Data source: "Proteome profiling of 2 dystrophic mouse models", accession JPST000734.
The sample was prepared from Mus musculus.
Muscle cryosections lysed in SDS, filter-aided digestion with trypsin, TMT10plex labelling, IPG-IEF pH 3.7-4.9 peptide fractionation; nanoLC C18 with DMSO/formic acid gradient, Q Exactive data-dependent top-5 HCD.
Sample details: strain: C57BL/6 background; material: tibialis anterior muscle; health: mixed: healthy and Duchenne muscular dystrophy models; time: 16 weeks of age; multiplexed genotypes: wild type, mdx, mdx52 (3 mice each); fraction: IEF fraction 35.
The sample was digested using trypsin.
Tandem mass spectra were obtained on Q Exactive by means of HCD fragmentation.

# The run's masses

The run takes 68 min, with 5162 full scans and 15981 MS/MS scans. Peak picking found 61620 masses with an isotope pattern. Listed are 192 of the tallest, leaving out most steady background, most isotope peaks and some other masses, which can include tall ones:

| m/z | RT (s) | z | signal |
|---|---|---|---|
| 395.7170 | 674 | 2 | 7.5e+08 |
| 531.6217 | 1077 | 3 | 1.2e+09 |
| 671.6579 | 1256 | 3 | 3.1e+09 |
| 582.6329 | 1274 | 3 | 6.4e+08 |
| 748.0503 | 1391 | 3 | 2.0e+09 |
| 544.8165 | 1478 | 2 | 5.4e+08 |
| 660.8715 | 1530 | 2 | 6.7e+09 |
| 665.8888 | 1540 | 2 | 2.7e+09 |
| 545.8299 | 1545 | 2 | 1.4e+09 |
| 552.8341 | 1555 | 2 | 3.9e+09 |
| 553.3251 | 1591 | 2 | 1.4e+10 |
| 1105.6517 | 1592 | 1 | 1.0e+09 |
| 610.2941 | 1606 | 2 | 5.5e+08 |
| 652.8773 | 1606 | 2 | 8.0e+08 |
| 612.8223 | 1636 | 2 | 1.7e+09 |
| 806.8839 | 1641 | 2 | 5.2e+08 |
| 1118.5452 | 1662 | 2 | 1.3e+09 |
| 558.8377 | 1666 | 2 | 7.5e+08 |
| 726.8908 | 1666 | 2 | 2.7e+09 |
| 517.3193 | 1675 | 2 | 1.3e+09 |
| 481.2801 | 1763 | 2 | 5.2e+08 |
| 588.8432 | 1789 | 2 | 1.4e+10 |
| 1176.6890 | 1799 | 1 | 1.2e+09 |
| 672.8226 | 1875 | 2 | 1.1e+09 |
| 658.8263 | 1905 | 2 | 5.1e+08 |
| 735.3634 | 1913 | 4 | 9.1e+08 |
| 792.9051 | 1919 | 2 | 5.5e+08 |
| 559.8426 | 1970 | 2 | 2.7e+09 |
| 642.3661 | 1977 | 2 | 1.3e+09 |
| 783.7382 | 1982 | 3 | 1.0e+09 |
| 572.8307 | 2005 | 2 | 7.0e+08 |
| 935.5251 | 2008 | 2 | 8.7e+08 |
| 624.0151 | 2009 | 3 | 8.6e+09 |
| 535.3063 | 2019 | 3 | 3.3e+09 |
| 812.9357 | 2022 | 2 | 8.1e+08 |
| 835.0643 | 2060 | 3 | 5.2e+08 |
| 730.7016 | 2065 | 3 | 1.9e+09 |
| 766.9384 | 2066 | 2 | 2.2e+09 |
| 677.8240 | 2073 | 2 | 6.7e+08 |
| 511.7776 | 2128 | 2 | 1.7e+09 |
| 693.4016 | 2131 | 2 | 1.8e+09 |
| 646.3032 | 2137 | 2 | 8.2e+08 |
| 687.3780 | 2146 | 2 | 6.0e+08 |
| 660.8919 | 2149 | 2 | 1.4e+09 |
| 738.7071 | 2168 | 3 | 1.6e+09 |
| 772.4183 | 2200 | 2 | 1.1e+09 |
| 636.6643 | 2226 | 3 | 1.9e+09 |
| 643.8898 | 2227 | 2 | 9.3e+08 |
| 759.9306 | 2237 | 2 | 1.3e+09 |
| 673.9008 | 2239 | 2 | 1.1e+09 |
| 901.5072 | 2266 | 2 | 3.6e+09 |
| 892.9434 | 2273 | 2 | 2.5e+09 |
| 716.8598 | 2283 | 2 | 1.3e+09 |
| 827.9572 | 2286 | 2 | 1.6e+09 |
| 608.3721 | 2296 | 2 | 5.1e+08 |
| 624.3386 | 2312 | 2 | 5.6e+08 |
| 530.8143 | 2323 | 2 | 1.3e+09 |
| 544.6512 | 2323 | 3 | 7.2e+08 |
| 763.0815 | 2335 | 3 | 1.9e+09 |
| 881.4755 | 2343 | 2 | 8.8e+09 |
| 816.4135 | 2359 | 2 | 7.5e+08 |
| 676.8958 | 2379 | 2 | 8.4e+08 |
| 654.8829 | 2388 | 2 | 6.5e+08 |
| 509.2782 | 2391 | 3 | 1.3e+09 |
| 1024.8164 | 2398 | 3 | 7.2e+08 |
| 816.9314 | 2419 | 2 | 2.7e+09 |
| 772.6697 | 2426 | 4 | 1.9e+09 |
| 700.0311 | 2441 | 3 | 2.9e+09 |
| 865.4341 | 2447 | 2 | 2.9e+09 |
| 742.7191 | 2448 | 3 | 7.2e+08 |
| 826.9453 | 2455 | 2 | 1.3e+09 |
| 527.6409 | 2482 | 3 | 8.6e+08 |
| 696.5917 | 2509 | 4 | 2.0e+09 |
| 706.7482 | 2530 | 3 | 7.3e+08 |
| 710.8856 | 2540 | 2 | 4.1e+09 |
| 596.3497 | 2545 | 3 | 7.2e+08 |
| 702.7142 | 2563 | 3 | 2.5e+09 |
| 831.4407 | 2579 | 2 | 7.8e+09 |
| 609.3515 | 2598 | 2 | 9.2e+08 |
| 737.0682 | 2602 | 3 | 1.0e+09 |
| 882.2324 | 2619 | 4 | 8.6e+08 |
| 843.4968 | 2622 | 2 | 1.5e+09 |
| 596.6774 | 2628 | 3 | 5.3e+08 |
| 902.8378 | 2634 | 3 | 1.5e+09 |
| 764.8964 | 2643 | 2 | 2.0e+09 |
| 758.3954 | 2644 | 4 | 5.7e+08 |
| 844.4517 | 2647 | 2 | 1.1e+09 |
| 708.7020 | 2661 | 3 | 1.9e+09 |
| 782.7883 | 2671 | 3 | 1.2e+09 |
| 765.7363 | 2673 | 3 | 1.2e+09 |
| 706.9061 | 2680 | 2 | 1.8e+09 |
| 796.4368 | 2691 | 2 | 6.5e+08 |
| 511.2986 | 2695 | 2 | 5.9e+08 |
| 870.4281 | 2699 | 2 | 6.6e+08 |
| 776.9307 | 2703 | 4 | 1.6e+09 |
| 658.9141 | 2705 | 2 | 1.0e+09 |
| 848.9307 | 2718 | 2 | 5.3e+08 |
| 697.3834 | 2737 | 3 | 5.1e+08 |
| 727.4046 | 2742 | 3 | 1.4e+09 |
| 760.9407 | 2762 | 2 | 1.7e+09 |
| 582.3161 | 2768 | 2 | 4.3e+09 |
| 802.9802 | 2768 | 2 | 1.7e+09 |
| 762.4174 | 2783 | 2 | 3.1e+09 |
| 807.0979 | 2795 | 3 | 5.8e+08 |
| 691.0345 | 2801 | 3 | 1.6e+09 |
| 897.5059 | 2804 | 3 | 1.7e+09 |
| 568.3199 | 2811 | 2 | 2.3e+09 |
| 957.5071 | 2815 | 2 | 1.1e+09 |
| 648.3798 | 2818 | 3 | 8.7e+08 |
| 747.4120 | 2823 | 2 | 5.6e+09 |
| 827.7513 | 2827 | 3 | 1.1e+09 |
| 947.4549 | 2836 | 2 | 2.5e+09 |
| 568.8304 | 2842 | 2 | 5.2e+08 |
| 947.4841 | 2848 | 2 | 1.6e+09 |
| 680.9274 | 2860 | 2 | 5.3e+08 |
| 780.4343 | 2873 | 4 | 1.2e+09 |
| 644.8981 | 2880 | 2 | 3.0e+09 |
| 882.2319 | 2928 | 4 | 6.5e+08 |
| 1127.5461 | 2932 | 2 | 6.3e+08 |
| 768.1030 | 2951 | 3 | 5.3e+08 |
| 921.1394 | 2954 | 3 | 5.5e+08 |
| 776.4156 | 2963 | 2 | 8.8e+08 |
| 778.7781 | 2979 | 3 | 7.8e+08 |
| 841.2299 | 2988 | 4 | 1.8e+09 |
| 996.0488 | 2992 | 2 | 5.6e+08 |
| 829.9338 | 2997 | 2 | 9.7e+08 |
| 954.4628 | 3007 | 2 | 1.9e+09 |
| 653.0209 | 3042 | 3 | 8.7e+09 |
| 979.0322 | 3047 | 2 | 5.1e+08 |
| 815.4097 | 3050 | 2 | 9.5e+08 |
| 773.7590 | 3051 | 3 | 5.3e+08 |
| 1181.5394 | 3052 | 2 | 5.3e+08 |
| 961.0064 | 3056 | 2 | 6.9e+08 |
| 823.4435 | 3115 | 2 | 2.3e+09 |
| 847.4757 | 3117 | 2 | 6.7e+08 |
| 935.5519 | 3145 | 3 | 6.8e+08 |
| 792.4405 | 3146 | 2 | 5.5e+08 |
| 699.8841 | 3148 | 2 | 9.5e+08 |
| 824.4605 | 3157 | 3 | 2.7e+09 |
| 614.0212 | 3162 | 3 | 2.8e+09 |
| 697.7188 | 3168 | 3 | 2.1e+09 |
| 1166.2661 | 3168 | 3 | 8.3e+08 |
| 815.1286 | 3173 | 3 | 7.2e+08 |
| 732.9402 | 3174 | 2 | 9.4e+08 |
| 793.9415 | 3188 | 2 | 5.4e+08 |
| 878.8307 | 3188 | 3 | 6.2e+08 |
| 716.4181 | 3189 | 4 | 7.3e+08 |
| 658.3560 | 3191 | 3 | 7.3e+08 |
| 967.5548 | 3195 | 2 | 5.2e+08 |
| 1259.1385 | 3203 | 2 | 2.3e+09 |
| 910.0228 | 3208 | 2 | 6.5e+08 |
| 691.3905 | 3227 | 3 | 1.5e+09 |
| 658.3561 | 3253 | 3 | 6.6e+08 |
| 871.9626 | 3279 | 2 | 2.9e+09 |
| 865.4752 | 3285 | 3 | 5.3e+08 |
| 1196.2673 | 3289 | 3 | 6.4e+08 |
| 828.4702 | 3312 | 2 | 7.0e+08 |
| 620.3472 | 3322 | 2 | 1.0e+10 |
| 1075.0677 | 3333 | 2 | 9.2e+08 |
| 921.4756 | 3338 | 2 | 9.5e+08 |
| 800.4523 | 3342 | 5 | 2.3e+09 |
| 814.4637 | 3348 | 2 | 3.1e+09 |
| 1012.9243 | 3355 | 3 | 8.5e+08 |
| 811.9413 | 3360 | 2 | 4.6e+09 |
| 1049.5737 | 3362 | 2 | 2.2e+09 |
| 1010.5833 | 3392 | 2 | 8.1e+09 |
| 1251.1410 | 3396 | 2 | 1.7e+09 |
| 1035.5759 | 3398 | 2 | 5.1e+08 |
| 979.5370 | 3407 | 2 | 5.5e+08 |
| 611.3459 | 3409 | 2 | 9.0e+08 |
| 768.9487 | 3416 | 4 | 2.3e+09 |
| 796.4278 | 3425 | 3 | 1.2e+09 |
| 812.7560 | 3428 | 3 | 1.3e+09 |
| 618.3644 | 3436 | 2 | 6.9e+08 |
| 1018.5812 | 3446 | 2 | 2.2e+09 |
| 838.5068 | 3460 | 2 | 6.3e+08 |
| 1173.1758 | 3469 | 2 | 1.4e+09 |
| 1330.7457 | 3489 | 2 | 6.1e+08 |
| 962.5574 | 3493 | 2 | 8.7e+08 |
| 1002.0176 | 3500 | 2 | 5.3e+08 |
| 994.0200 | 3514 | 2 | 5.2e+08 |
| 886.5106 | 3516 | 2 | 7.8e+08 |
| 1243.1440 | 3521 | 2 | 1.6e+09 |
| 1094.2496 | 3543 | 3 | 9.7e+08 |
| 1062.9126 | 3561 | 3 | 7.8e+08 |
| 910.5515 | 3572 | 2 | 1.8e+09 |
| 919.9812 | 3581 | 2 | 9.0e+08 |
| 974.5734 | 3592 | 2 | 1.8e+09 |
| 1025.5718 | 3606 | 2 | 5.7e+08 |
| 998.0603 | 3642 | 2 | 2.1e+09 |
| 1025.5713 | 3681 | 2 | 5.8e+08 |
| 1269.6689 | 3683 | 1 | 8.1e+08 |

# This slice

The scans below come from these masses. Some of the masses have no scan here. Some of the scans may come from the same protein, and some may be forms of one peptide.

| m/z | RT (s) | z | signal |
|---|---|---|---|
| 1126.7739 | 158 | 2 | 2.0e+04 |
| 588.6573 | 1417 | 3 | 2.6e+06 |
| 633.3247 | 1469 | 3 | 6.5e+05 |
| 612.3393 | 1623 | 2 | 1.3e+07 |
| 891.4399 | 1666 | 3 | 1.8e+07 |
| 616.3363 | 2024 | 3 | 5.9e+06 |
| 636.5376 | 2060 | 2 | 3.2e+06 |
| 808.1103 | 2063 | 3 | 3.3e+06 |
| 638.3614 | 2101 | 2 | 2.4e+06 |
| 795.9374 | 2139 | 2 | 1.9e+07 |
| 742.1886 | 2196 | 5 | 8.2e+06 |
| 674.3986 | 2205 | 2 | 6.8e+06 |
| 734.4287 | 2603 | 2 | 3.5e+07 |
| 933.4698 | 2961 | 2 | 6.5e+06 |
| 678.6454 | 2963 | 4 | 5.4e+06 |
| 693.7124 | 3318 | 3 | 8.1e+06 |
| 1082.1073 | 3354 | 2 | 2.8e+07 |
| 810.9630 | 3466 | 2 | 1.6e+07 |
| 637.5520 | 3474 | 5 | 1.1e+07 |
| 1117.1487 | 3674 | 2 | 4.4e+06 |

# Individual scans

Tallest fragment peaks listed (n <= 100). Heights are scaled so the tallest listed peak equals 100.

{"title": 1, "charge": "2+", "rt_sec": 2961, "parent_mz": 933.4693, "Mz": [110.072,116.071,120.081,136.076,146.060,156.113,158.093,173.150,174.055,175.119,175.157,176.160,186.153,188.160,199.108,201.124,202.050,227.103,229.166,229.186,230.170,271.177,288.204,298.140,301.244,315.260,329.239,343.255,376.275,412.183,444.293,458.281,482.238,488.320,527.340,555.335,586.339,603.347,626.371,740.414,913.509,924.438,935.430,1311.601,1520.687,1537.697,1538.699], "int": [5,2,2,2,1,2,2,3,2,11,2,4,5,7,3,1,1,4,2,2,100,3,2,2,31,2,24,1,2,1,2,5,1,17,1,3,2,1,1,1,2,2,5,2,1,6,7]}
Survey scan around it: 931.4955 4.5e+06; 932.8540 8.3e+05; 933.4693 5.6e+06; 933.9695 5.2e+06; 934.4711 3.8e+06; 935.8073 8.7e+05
Proposed peptide: [TMT6plex]-VPEANSSW[Dioxidation]MDTVIR (60%); else [TMT6plex]-VPEANSSWM[Dioxidation]DTVIR (30%)
Source protein: Dihydrolipoyllysine-residue acetyltransferase component of pyruvate dehydrogenase complex, mitochondrial (Dlat, Q8BMF4)
Labelled peaks under the best match: y1 175.119 | y2 288.204 | y4 488.320 | y5 603.347 | y11 1311.601 | y13 1537.697 | b1 329.239 | b3 555.335 | b4 626.371 | b5 740.414 | y1-NH3 158.093 | y2-NH3 271.177 | y7-NH3 935.430 | a1 301.244 | a3 527.340 | int(PEA) 298.140 | int(PEAN) 412.183 | intact tag 230.170 | y13 13C 1538.699

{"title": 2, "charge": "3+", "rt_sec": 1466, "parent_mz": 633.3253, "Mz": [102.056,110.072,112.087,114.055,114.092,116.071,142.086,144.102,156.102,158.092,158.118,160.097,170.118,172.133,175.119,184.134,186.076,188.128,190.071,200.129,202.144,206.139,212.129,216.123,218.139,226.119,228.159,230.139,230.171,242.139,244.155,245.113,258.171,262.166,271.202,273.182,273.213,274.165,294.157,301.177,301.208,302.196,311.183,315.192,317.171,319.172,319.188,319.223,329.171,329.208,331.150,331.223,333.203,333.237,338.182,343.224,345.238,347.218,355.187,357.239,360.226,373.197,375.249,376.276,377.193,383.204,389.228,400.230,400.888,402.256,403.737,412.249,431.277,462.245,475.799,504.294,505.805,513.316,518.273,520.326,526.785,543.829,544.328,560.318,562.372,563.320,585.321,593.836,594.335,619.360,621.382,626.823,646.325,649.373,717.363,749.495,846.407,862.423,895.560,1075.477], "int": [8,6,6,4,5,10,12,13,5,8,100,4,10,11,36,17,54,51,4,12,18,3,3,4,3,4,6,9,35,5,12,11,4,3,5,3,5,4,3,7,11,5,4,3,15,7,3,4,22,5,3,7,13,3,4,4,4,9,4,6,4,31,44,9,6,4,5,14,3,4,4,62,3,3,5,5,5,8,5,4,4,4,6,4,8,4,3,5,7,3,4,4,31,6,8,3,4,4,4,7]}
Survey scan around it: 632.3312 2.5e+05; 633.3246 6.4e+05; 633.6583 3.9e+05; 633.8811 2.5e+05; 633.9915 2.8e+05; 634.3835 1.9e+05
Proposed peptide: [TMT6plex]-ATEDAEGGDGPRLPQR (99%)
Source protein: Arginine/serine-rich protein PNISR (Pnisr, A2AJT4)
Labelled peaks: y1 175.119 | y3 400.230 | y4 513.316 | y7^2 412.249 | y10^2 526.785 | y12^2 626.823 | b1 301.208 | b2 402.256 | b4 646.325 | b5 717.363 | b6 846.407 | b9 1075.477 | b15^2 862.423 | y1-NH3 158.092 | y3-NH3 383.204 | y7-NH3^2 403.737 | y10-NH3^2 518.273 | a1 273.213 | int(GPR) 311.183 | immonium E 102.056 | immonium R-NH3 112.087 | intact tag 230.171

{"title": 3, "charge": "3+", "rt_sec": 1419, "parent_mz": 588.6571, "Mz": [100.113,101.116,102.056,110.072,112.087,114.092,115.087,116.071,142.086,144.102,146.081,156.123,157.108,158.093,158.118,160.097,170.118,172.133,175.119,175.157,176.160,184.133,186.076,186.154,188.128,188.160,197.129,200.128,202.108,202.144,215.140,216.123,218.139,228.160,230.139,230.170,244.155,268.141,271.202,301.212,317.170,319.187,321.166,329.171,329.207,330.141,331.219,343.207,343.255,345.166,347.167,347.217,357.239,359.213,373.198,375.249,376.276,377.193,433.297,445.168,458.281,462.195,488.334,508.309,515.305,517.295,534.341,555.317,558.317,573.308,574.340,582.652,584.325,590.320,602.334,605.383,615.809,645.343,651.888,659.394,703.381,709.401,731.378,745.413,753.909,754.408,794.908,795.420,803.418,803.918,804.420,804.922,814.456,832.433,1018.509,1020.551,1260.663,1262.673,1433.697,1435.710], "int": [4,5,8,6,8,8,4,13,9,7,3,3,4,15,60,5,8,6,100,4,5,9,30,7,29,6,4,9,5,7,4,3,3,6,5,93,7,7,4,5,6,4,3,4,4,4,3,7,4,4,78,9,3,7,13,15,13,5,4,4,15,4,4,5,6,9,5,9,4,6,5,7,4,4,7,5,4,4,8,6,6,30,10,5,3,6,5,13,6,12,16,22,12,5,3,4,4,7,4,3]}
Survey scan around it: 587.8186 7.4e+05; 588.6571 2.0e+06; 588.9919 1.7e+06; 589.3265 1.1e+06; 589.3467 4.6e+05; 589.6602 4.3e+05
Proposed peptide: [TMT6plex]-K[Succinyl]GSETLK[TMT6plex]DGDR (90%)
Source protein: Obscurin (Obscn, A2AAJ9)
Labelled peaks: y1 175.119 | y3 347.167 | y4 462.195 | y7^2 517.295 | b1 458.281 | b2 515.305 | b3 602.334 | b4 731.378 | b5 832.433 | b7^2 651.888 | b8^2 709.401 | b10^2 795.420 | y1-H2O 157.108 | y1-NH3 158.093 | y3-NH3 330.141 | y4-NH3 445.168 | y8-NH3^2 573.308 | b3-H2O 584.325 | a3 574.340 | a4 703.381 | precursor-H2O^3 582.652 | int(K[TMT6plex]DGD) 645.343 | immonium E 102.056 | immonium R-NH3 112.087 | intact tag 230.170

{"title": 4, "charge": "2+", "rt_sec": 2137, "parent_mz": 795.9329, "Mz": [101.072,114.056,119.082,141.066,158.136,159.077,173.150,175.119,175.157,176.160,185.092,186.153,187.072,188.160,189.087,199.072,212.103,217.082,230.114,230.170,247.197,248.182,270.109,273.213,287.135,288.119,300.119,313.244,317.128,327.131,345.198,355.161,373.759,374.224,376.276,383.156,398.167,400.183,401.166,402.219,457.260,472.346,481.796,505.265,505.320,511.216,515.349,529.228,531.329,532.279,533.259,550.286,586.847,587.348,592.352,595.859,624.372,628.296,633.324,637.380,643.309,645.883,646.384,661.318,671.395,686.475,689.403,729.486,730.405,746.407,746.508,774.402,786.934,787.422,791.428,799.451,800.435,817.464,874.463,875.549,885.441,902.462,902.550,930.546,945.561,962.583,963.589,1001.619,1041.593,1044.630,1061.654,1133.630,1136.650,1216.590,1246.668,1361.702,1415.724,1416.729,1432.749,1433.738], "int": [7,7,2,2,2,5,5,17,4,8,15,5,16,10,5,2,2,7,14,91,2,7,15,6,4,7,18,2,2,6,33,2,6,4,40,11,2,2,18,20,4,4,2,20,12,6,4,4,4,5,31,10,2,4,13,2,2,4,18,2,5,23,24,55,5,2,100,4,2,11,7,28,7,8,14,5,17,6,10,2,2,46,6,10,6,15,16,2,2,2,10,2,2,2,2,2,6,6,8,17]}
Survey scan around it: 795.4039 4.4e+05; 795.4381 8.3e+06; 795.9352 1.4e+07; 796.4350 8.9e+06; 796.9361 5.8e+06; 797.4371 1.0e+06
Proposed peptide: [TMT6plex]-DGMQLQPSEK[TMT6plex] (99%)
Source protein: Obscurin (Obscn, A2AAJ9)
Labelled peaks: y1 376.276 | y2 505.320 | y3 592.352 | y4 689.403 | y5 817.464 | y6 930.546 | y9 1246.668 | b1 345.198 | b2 402.219 | b3 533.259 | b4 661.318 | b5 774.402 | b6 902.462 | y4-H2O 671.395 | y5-H2O 799.451 | y5-NH3 800.435 | y6-NH3^2 457.260 | b4-H2O 643.309 | b6-NH3 885.441 | a2 374.224 | a3 505.265 | a4 633.324 | a5 746.407 | a6 874.463 | precursor-H2O^2 786.934 | precursor-NH3^2 787.422 | int(PS) 185.092 | int(SE-CO) 189.087 | int(SE-H2O) 199.072 | int(SE) 217.082 | int(GMQ) 317.128 | immonium Q 101.072 | intact tag 230.170

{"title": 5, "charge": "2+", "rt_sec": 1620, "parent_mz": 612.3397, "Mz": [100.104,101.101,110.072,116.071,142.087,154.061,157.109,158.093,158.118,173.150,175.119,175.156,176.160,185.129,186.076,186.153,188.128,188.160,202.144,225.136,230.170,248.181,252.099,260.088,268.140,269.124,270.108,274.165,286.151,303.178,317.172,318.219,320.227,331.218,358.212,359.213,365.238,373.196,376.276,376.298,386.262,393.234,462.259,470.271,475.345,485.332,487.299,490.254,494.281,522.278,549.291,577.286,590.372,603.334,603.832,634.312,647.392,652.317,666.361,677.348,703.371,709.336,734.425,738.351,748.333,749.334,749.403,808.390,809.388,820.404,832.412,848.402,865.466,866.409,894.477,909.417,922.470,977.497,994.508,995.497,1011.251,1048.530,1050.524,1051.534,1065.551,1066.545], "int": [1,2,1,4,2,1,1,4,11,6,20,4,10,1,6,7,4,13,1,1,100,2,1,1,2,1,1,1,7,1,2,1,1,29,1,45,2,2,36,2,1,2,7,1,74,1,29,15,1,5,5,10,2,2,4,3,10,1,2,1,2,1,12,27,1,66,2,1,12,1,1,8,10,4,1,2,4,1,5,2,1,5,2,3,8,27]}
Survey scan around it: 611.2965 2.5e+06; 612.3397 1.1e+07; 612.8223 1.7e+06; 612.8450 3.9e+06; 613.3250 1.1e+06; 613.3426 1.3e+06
Proposed peptide: [TMT6plex]-EMSGDVK[TMT6plex] (99%)
Source protein: Annexin A6 (Anxa6, P14824)
Labelled peaks: y1 376.276 | y2 475.345 | y3 590.372 | y4 647.392 | y5 734.425 | y6 865.466 | b1 359.213 | b2 490.254 | b3 577.286 | b4 634.312 | b5 749.334 | b6 848.402 | a1 331.218 | a2 462.259 | a3 549.291 | a6 820.404 | precursor-H2O^2 603.334 | precursor-NH3^2 603.832 | int(SGD) 260.088 | intact tag 230.170
Probably co-isolated: [TMT6plex]-YETDAIQR (2+), giving y1 175.119 | y2 303.178 | y4 487.299 | b2 522.278 | y6 703.371 | b4 738.351 | b5 809.388 | y7 832.412 | b6 922.470 | b7 1050.524

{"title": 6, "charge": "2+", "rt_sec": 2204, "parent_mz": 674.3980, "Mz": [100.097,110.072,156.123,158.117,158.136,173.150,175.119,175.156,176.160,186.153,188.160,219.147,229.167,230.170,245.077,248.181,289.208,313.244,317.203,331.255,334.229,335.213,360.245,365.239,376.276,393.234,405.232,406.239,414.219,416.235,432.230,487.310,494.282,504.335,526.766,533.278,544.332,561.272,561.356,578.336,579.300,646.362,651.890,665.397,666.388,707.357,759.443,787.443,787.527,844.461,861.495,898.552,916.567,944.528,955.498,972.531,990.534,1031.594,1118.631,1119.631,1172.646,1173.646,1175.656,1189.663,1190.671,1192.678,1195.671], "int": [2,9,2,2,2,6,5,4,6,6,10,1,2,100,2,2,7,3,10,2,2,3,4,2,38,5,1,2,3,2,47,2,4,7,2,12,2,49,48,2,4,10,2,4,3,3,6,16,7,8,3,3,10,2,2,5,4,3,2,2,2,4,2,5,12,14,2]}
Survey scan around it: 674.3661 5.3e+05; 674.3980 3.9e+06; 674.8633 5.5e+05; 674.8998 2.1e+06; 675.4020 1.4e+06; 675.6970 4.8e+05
Proposed peptide: [TMT6plex]-SDELLGQK[TMT6plex] (70%)
Labelled peaks: y1 376.276 | y2 504.335 | y3 561.356 | y5 787.527 | y6 916.567 | y7 1031.594 | b1 317.203 | b2 432.230 | b3 561.272 | b5 787.443 | b6 844.461 | y2-NH3 487.310 | y3-NH3 544.332 | y6-H2O 898.552 | b2-H2O 414.219 | b7-NH3 955.498 | a1 289.208 | a3 533.278 | a5 759.443 | precursor-H2O^2 665.397 | int(DE) 245.077 | intact tag 230.170

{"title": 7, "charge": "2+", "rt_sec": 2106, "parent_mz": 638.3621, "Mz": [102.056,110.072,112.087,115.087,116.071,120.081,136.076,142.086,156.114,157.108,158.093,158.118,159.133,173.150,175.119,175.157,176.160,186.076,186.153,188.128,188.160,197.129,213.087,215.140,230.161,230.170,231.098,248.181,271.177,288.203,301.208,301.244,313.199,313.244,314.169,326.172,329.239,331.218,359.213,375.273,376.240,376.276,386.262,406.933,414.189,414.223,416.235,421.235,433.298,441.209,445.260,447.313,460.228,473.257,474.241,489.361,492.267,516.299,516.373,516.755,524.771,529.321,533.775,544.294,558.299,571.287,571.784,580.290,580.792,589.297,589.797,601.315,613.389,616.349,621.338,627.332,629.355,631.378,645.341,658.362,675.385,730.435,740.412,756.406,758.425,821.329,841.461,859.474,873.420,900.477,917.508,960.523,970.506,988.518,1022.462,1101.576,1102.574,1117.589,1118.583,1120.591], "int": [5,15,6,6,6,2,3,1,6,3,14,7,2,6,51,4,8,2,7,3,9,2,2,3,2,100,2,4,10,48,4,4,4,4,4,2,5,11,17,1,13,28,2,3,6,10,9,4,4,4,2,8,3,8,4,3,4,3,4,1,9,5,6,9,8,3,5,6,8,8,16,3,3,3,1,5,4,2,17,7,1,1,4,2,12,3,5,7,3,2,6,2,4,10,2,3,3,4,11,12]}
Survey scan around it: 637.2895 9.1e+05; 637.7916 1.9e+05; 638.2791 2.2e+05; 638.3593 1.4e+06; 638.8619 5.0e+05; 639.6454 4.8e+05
Proposed peptide: [TMT6plex]-ENATLTELR (99%)
Source protein: Tropomodulin-4 (Tmod4, Q9JLH8)
Labelled peaks: y1 175.119 | y2 288.203 | y5 631.378 | y8 917.508 | b1 359.213 | b2 473.257 | b3 544.294 | b4 645.341 | b5 758.425 | b6 859.474 | b7 988.518 | y1-H2O 157.108 | y1-NH3 158.093 | y2-NH3 271.177 | y8-NH3 900.477 | b4-H2O 627.332 | b5-H2O 740.412 | b6-H2O 841.461 | b7-H2O 970.506 | a1 331.218 | a2 445.260 | a3 516.299 | a5 730.435 | a7 960.523 | precursor-H2O^2 629.355 | immonium E 102.056 | immonium R-NH3 112.087 | intact tag 230.170

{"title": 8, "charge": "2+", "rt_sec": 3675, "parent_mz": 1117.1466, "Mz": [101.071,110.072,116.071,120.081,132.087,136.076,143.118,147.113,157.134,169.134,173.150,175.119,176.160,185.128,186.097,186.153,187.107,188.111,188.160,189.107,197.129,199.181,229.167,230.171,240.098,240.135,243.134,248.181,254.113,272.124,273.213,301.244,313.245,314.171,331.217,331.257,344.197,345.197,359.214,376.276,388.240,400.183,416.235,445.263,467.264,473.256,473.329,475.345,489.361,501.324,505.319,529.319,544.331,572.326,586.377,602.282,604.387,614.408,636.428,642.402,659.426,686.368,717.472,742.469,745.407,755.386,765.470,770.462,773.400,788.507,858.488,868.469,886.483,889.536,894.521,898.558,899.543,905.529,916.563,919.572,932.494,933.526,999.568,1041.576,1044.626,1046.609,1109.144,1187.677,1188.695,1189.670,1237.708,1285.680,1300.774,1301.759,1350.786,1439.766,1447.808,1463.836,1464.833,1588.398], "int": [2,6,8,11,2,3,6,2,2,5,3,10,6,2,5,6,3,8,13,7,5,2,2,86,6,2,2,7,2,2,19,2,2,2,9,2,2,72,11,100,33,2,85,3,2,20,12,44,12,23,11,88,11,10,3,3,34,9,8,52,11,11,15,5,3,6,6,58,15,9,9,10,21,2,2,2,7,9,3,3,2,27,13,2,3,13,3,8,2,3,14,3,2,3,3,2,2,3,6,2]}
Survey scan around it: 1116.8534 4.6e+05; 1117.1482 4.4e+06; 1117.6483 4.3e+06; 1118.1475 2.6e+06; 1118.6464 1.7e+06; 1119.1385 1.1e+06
Proposed peptide: [TMT6plex]-DALLQYLE[Methyl]QQALEVK[TMT6plex] (90%)
Source protein: Tropomodulin-4 (Tmod4, Q9JLH8)
Labelled peaks: y1 376.276 | y2 475.345 | y3 604.387 | y4 717.472 | y5 788.507 | y6 916.563 | y7 1044.626 | y8 1187.677 | y9 1300.774 | y10 1463.836 | b1 345.197 | b2 416.235 | b3 529.319 | b4 642.402 | b5 770.462 | b6 933.526 | b7 1046.609 | b8 1189.670 | y3-H2O 586.377 | y6-H2O 898.558 | y6-NH3 899.543 | a2 388.240 | a3 501.324 | a4 614.408 | a5 742.469 | a6 905.529 | int(AL-CO) 157.134 | int(AL) 185.128 | int(LE) 243.134 | int(E[Methyl]Q-H2O) 254.113 | int(E[Methyl]Q) 272.124 | int(ALE) 314.171 | int(E[Methyl]QQ) 400.183 | immonium Q 101.071 | immonium Y 136.076 | intact tag 230.171

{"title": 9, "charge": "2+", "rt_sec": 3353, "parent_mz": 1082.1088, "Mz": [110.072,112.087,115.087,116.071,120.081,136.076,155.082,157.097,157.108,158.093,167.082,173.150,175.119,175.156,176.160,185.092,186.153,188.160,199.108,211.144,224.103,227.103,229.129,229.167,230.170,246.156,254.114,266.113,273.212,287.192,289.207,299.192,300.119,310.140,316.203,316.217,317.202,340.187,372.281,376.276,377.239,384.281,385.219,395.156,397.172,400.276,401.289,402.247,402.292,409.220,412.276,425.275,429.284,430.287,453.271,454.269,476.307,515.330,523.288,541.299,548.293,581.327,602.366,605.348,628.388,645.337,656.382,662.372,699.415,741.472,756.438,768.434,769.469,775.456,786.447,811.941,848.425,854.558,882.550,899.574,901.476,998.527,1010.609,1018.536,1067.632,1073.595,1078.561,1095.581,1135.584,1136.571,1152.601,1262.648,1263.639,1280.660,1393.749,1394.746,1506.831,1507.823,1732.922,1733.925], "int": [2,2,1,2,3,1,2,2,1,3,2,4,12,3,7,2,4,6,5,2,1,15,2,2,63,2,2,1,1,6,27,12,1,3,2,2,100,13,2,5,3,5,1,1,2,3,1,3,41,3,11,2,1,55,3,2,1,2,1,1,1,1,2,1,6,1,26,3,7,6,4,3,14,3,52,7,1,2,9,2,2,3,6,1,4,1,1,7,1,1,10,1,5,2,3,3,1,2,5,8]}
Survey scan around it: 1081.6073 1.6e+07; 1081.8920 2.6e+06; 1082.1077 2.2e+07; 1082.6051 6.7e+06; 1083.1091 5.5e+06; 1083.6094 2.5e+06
Proposed peptide: [TMT6plex]-SIPELLQGPPDSPSLGVAR via the M+1 peak (99%)
Source protein: Obscurin (Obscn, A2AAJ9)
Labelled peaks: y1 175.119 | y2 246.156 | y4 402.247 | y5 515.330 | y6 602.366 | y7 699.415 | y8 786.447 | y9 901.476 | y10 998.527 | y11 1095.581 | y11^2 548.293 | y12 1152.601 | y13 1280.660 | y14 1393.749 | y15 1506.831 | y17 1732.922 | b1 317.202 | b2 430.287 | b4 656.382 | b5 769.469 | b6 882.550 | b7 1010.609 | b8 1067.632 | y1-H2O 157.108 | y1-NH3 158.093 | y2-NH3 229.129 | y4-NH3 385.219 | y8-H2O 768.434 | y11-NH3 1078.561 | y12-NH3 1135.584 | y13-H2O 1262.648 | y13-NH3 1263.639 | b2-H2O 412.276 | a1 289.207 | a2 402.292 | a4 628.388 | a5 741.472 | a6 854.558 | int(GP) 155.082 | int(GV) 157.097 | int(SP-H2O) 167.082 | int(SP) 185.092 | int(PE-CO) 199.108 | int(IP) 211.144 | int(PE) 227.103 | int(PDS) 300.119 | int(PPD) 310.140 | int(IPE) 340.187 | int(PPDS) 397.172 | int(IPEL) 453.271 | int(PSLGV) 454.269 | int(PELLQ) 581.327 | immonium R-NH3 112.087 | intact tag 230.170 | y14 13C 1394.746 | y15 13C 1507.823 | y17 13C 1733.925

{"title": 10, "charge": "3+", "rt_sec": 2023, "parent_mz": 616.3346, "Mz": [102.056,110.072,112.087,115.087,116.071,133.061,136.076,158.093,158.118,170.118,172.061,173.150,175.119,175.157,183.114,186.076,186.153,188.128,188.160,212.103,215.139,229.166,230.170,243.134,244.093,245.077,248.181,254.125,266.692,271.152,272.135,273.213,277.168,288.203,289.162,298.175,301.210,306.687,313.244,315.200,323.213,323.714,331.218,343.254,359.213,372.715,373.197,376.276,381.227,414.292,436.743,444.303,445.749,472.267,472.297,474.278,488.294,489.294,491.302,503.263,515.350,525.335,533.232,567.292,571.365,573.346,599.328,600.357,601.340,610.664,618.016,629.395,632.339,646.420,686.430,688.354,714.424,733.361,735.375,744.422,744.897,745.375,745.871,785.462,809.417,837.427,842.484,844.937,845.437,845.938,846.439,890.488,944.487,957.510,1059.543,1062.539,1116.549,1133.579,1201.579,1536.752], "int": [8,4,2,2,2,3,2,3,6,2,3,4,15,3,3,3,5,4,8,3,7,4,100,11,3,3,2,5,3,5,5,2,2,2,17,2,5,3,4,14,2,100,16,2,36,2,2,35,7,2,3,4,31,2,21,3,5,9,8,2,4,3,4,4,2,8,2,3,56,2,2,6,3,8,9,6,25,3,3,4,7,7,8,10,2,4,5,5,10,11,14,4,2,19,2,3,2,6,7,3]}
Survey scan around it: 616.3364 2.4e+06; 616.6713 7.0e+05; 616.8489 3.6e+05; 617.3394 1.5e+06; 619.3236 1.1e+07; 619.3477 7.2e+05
Proposed peptide: no peptide assigned

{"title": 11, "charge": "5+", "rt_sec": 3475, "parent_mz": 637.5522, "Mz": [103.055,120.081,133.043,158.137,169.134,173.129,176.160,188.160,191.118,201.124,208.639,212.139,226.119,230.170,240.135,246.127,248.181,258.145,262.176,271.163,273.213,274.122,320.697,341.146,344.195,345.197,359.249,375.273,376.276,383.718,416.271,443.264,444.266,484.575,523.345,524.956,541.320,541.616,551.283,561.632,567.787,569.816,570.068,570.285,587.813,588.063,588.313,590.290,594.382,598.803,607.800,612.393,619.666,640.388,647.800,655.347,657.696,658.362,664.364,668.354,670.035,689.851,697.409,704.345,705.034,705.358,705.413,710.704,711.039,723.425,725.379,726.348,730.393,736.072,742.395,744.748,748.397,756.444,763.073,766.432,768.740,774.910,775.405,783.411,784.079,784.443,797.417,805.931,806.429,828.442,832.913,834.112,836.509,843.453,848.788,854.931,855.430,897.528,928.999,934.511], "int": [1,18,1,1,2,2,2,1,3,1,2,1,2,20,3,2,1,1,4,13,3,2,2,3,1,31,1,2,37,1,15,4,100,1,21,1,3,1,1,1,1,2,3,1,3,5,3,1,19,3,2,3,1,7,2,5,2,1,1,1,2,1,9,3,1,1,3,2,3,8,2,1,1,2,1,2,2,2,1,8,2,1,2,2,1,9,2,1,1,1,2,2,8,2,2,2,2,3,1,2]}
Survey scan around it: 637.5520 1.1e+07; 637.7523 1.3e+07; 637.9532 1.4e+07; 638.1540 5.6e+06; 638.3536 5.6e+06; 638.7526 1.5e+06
Proposed peptide: [TMT6plex]-DVPVGSIIC[Carbamidomethyl]ITVEK[TMT6plex]PQDIEAFK[TMT6plex] with a calcium ion in place of two protons (+37.947 Da) (unlocalised) (90%)
Source protein: Dihydrolipoyllysine-residue acetyltransferase component of pyruvate dehydrogenase complex, mitochondrial (Dlat, Q8BMF4)
Labelled peaks: y1 376.276 | y2 523.345 | y2^2 262.176 | y3 594.382 | y4 723.425 | y5 836.509 | y8^2 607.800 | y14^3 725.379 | y15^3 763.073 | y18^3 848.788 | b1 345.197 | b2 444.266 | b3 541.320 | b4 640.388 | b5 697.409 | b6 784.443 | b7 897.528 | y1-NH3 359.249 | y4-H2O 705.413 | b6-H2O 766.432 | a2 416.271 | a4 612.393 | a6 756.444 | int(SI-CO) 173.129 | int(SI) 201.124 | int(PQ) 226.119 | int(GSI-H2O) 240.135 | int(IC[Carbamidomethyl]-CO) 246.127 | int(GSI) 258.145 | int(IC[Carbamidomethyl]) 274.122 | immonium F 120.081 | immonium C(cam) 133.043 | intact tag 230.170

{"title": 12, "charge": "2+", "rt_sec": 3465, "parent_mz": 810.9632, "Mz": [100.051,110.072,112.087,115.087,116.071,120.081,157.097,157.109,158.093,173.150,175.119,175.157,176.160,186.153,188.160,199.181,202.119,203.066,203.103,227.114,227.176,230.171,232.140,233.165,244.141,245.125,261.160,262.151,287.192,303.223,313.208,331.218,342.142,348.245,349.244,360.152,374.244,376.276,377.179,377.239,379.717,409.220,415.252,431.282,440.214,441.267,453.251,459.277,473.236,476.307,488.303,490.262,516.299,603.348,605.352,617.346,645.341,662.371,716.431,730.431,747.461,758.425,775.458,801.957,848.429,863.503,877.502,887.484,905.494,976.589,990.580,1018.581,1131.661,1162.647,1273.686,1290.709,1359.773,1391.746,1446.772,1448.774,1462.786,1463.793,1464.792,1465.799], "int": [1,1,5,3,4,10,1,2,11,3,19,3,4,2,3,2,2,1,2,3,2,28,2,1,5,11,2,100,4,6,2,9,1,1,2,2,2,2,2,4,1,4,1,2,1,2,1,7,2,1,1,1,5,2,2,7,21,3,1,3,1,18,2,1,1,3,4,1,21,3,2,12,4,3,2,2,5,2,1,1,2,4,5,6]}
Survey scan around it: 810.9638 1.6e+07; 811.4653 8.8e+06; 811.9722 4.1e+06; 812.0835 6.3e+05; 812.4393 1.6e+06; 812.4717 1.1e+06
Proposed peptide: [TMT6plex]-TQGELFLLLDSR (99%)
Source protein: Superkiller complex protein 2 (Skic2, Q6NZR5)
Labelled peaks: y1 175.119 | y2 262.151 | y3 377.179 | y4 490.262 | y5 603.348 | y6 716.431 | y7 863.503 | y8 976.589 | y10 1162.647 | y11 1290.709 | b1 331.218 | b2 459.277 | b3 516.299 | b4 645.341 | b5 758.425 | b6 905.494 | b7 1018.581 | b8 1131.661 | b10 1359.773 | y1-H2O 157.109 | y1-NH3 158.093 | y2-H2O 244.141 | y2-NH3 245.125 | y3-NH3 360.152 | y4-NH3 473.236 | y11-NH3 1273.686 | b2-H2O 441.267 | b6-H2O 887.484 | a1 303.223 | a2 431.282 | a3 488.303 | a4 617.346 | a5 730.431 | a6 877.502 | a7 990.580 | precursor-H2O^2 801.957 | int(LL-CO) 199.181 | int(DS) 203.066 | int(LL) 227.176 | int(LF-CO) 233.165 | int(LF) 261.160 | int(LFL) 374.244 | immonium R-NH3 112.087 | immonium F 120.081 | intact tag 230.171

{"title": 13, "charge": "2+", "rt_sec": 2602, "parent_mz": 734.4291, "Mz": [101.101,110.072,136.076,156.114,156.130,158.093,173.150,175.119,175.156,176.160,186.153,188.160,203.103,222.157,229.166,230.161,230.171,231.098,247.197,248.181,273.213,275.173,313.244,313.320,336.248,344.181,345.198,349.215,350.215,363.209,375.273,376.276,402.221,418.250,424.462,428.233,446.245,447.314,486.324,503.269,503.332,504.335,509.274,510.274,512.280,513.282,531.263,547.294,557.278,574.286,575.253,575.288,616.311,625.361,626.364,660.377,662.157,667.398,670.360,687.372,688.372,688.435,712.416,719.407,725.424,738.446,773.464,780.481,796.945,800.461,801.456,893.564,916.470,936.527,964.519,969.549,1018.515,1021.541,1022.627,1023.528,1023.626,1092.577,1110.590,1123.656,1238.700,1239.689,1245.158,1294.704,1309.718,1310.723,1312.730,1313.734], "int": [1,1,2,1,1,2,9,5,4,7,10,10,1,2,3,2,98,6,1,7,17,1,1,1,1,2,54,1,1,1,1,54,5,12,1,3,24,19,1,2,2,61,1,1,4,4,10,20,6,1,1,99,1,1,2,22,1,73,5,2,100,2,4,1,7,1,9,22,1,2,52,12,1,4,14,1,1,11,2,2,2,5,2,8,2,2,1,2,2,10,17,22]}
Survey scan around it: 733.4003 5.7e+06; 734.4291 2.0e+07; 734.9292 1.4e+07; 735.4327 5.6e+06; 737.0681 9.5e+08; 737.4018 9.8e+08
Proposed peptide: [TMT6plex]-DTELIYGAK[TMT6plex] (99%)
Source protein: Nitric oxide synthase 1 (Nos1, Q9Z0J4)
Labelled peaks: y1 376.276 | y2 447.314 | y3 504.335 | y4 667.398 | y5 780.481 | y6 893.564 | y8 1123.656 | b1 345.198 | b2 446.245 | b3 575.288 | b4 688.372 | b5 801.456 | b6 964.519 | b7 1021.541 | b8 1092.577 | y3-H2O 486.324 | b2-H2O 428.233 | b3-H2O 557.278 | b4-H2O 670.360 | a2 418.250 | a3 547.294 | a4 660.377 | a5 773.464 | a6 936.527 | precursor-H2O^2 725.424 | int(TE-CO) 203.103 | int(TE) 231.098 | int(TEL) 344.181 | immonium Y 136.076 | intact tag 230.171

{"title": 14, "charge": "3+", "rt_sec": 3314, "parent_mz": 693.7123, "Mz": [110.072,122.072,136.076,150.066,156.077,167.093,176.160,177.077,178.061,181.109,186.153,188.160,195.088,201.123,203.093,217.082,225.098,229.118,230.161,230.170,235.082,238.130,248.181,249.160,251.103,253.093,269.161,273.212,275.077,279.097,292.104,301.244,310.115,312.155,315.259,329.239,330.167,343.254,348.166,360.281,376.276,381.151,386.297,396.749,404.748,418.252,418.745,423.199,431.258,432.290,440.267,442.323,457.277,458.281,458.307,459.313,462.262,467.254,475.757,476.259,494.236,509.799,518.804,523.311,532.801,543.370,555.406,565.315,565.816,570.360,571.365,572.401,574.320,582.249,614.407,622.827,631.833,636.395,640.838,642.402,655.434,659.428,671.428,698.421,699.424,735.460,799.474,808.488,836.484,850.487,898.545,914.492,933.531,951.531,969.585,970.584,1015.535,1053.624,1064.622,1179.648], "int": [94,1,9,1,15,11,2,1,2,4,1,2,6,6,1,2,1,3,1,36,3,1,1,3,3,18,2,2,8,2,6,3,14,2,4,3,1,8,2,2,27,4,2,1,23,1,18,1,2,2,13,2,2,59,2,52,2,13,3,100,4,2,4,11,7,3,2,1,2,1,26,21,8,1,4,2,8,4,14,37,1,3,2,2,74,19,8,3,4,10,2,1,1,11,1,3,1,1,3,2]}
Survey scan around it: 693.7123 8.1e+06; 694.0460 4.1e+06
Proposed peptide: [TMT6plex]-LDLAGHDLTDYLM[Oxidation]K[TMT6plex] (75%)
Labelled peaks: y1 376.276 | y2 523.311 | y3 636.395 | y5 914.492 | y6 1015.535 | b1 343.254 | b2 458.281 | b3 571.365 | b4 642.402 | b5 699.424 | b6 836.484 | b6^2 418.745 | b7^2 476.259 | b8^2 532.801 | b10^2 640.838 | y2-CH4SO 459.313 | y4-CH4SO 735.460 | y5-CH4SO 850.487 | y6-CH4SO 951.531 | y7-CH4SO 1064.622 | y8-CH4SO 1179.648 | b2-H2O 440.267 | b7-H2O^2 467.254 | b9-H2O^2 574.320 | b10-H2O^2 631.833 | a1 315.259 | a3 543.370 | a4 614.407 | a5 671.428 | a6 808.488 | int(GH-CO) 167.093 | int(GH) 195.088 | int(DL-CO) 201.123 | int(TD) 217.082 | int(HD-CO) 225.098 | int(DL) 229.118 | int(DY-CO) 251.103 | int(HD) 253.093 | int(DY) 279.097 | int(GHD) 310.115 | int(DLT-H2O) 312.155 | int(DLT) 330.167 | int(AGHD) 381.151 | int(GHDL) 423.199 | immonium H 110.072 | immonium Y 136.076 | intact tag 230.170

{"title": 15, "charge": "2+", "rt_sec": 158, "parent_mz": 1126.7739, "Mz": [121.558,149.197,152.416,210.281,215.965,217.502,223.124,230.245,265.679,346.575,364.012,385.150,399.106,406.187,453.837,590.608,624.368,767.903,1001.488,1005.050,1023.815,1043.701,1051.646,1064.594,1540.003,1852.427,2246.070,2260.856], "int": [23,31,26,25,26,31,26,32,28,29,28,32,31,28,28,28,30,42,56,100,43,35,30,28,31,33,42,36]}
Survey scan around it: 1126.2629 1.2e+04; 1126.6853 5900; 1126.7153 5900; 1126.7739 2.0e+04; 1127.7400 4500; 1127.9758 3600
Proposed peptide: none found

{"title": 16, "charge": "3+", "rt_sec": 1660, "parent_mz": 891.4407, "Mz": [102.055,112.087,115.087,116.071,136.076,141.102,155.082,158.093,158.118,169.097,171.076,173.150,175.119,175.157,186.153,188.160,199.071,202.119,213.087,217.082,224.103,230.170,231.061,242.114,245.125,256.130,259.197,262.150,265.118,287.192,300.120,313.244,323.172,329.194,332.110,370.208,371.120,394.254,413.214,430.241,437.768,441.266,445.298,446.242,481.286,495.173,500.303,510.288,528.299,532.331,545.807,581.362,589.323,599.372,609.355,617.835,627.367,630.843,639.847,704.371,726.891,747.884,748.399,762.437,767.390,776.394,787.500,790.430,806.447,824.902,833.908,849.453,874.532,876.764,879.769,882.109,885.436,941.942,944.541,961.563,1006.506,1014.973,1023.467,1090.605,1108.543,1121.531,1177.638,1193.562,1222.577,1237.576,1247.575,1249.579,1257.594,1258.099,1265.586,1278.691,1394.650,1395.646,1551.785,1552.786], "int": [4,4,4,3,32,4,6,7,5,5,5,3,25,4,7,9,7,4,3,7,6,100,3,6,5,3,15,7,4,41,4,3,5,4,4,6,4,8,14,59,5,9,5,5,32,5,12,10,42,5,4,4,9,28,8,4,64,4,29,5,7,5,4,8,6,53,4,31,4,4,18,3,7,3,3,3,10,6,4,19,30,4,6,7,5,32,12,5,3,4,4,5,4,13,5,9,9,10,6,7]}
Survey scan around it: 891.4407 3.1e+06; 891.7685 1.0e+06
Proposed peptide: [TMT6plex]-GPGSVYTDDGSETSESSK[TMT6plex]PASR (99%)
Source protein: Uncharacterized protein C4orf54 homolog (E0CYV9)
Labelled peaks: y1 175.119 | y2 262.150 | y4 430.241 | y5 787.500 | y5^2 394.254 | y6 874.532 | y6^2 437.768 | y7 961.563 | y7^2 481.286 | y8 1090.605 | y8^2 545.807 | y9 1177.638 | y9^2 589.323 | y10 1278.691 | y10^2 639.847 | y11^2 704.371 | y12^2 747.884 | y13 1551.785 | y13^2 776.394 | y14^2 833.908 | y16^2 941.942 | y21^2 1193.562 | b1 287.192 | b3 441.266 | b4 528.299 | b5 627.367 | b6 790.430 | b8 1006.506 | b9 1121.531 | b11 1265.586 | y1-NH3 158.093 | y2-NH3 245.125 | y4-NH3 413.214 | y7-NH3 944.541 | y10-H2O^2 630.843 | y13-H2O^2 767.390 | y14-H2O^2 824.902 | y17-NH3^2 1014.973 | b4-H2O 510.288 | b5-H2O 609.355 | b11-H2O 1247.575 | a1 259.197 | a4 500.303 | a5 599.372 | a6 762.437 | precursor-H2O^3 885.436 | int(PA-CO) 141.102 | int(PG) 155.082 | int(PA) 169.097 | int(TD-H2O) 199.071 | int(TD) 217.082 | int(PGS-H2O) 224.103 | int(DD) 231.061 | int(PGS) 242.114 | int(PAS) 256.130 | int(YT) 265.118 | int(TDD) 332.110 | int(SK[TMT6plex]) 445.298 | int(YTDD) 495.173 | int(SSK[TMT6plex]) 532.331 | immonium E 102.055 | immonium R-NH3 112.087 | immonium Y 136.076 | intact tag 230.170 | y13 13C 1552.786

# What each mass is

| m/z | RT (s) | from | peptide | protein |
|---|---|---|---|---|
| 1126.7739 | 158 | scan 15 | unknown | - |
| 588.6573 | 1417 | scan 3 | [TMT6plex]-K[Succinyl]GSETLK[TMT6plex]DGDR | Obscn |
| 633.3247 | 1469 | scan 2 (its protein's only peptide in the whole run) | [TMT6plex]-ATEDAEGGDGPRLPQR | Pnisr (rests on one peptide) |
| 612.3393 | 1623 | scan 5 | [TMT6plex]-EMSGDVK[TMT6plex] | Anxa6 |
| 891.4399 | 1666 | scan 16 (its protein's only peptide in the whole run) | [TMT6plex]-GPGSVYTDDGSETSESSK[TMT6plex]PASR | Uncharacterized protein C4orf54 homolog (E0CYV9) (rests on one peptide) |
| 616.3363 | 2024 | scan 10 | unknown | - |
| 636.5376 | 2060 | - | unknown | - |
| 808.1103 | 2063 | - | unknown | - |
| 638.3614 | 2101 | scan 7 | [TMT6plex]-ENATLTELR | Tmod4 |
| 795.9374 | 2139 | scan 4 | [TMT6plex]-DGMQLQPSEK[TMT6plex] | Obscn |
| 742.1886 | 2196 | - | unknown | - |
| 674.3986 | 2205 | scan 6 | [TMT6plex]-SDELLGQK[TMT6plex] (uncertain) | - |
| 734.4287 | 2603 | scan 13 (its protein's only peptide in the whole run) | [TMT6plex]-DTELIYGAK[TMT6plex] | Nos1 (rests on one peptide) |
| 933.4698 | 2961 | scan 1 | [TMT6plex]-VPEANSSW[Dioxidation]MDTVIR (site uncertain) | Dlat |
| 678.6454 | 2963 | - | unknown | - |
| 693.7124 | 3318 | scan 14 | [TMT6plex]-LDLAGHDLTDYLM[Oxidation]K[TMT6plex] (uncertain) | - |
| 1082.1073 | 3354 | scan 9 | [TMT6plex]-SIPELLQGPPDSPSLGVAR via the M+1 peak | Obscn |
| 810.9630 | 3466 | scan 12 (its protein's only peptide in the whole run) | [TMT6plex]-TQGELFLLLDSR | Skic2 (rests on one peptide) |
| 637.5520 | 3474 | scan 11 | [TMT6plex]-DVPVGSIIC[Carbamidomethyl]ITVEK[TMT6plex]PQDIEAFK[TMT6plex] with a calcium ion in place of two protons (+37.947 Da) (unlocalised) | Dlat |
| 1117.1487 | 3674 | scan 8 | [TMT6plex]-DALLQYLE[Methyl]QQALEVK[TMT6plex] | Tmod4 |

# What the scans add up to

- Scans 1 and 11: 2 peptides of Dihydrolipoyllysine-residue acetyltransferase component of pyruvate dehydrogenase complex, mitochondrial (Dlat, Q8BMF4). These scans cover residues 155-176 and 486-499 of its 642 residues.
- Scans 3, 4 and 9: 3 peptides of Obscurin (Obscn, A2AAJ9). These scans cover residues 2367-2376, 4003-4013 and 7710-7728 of its 8886 residues.
- Scans 7 and 8: 2 peptides of Tropomodulin-4 (Tmod4, Q9JLH8). These scans cover residues 66-80 and 278-286 of its 345 residues.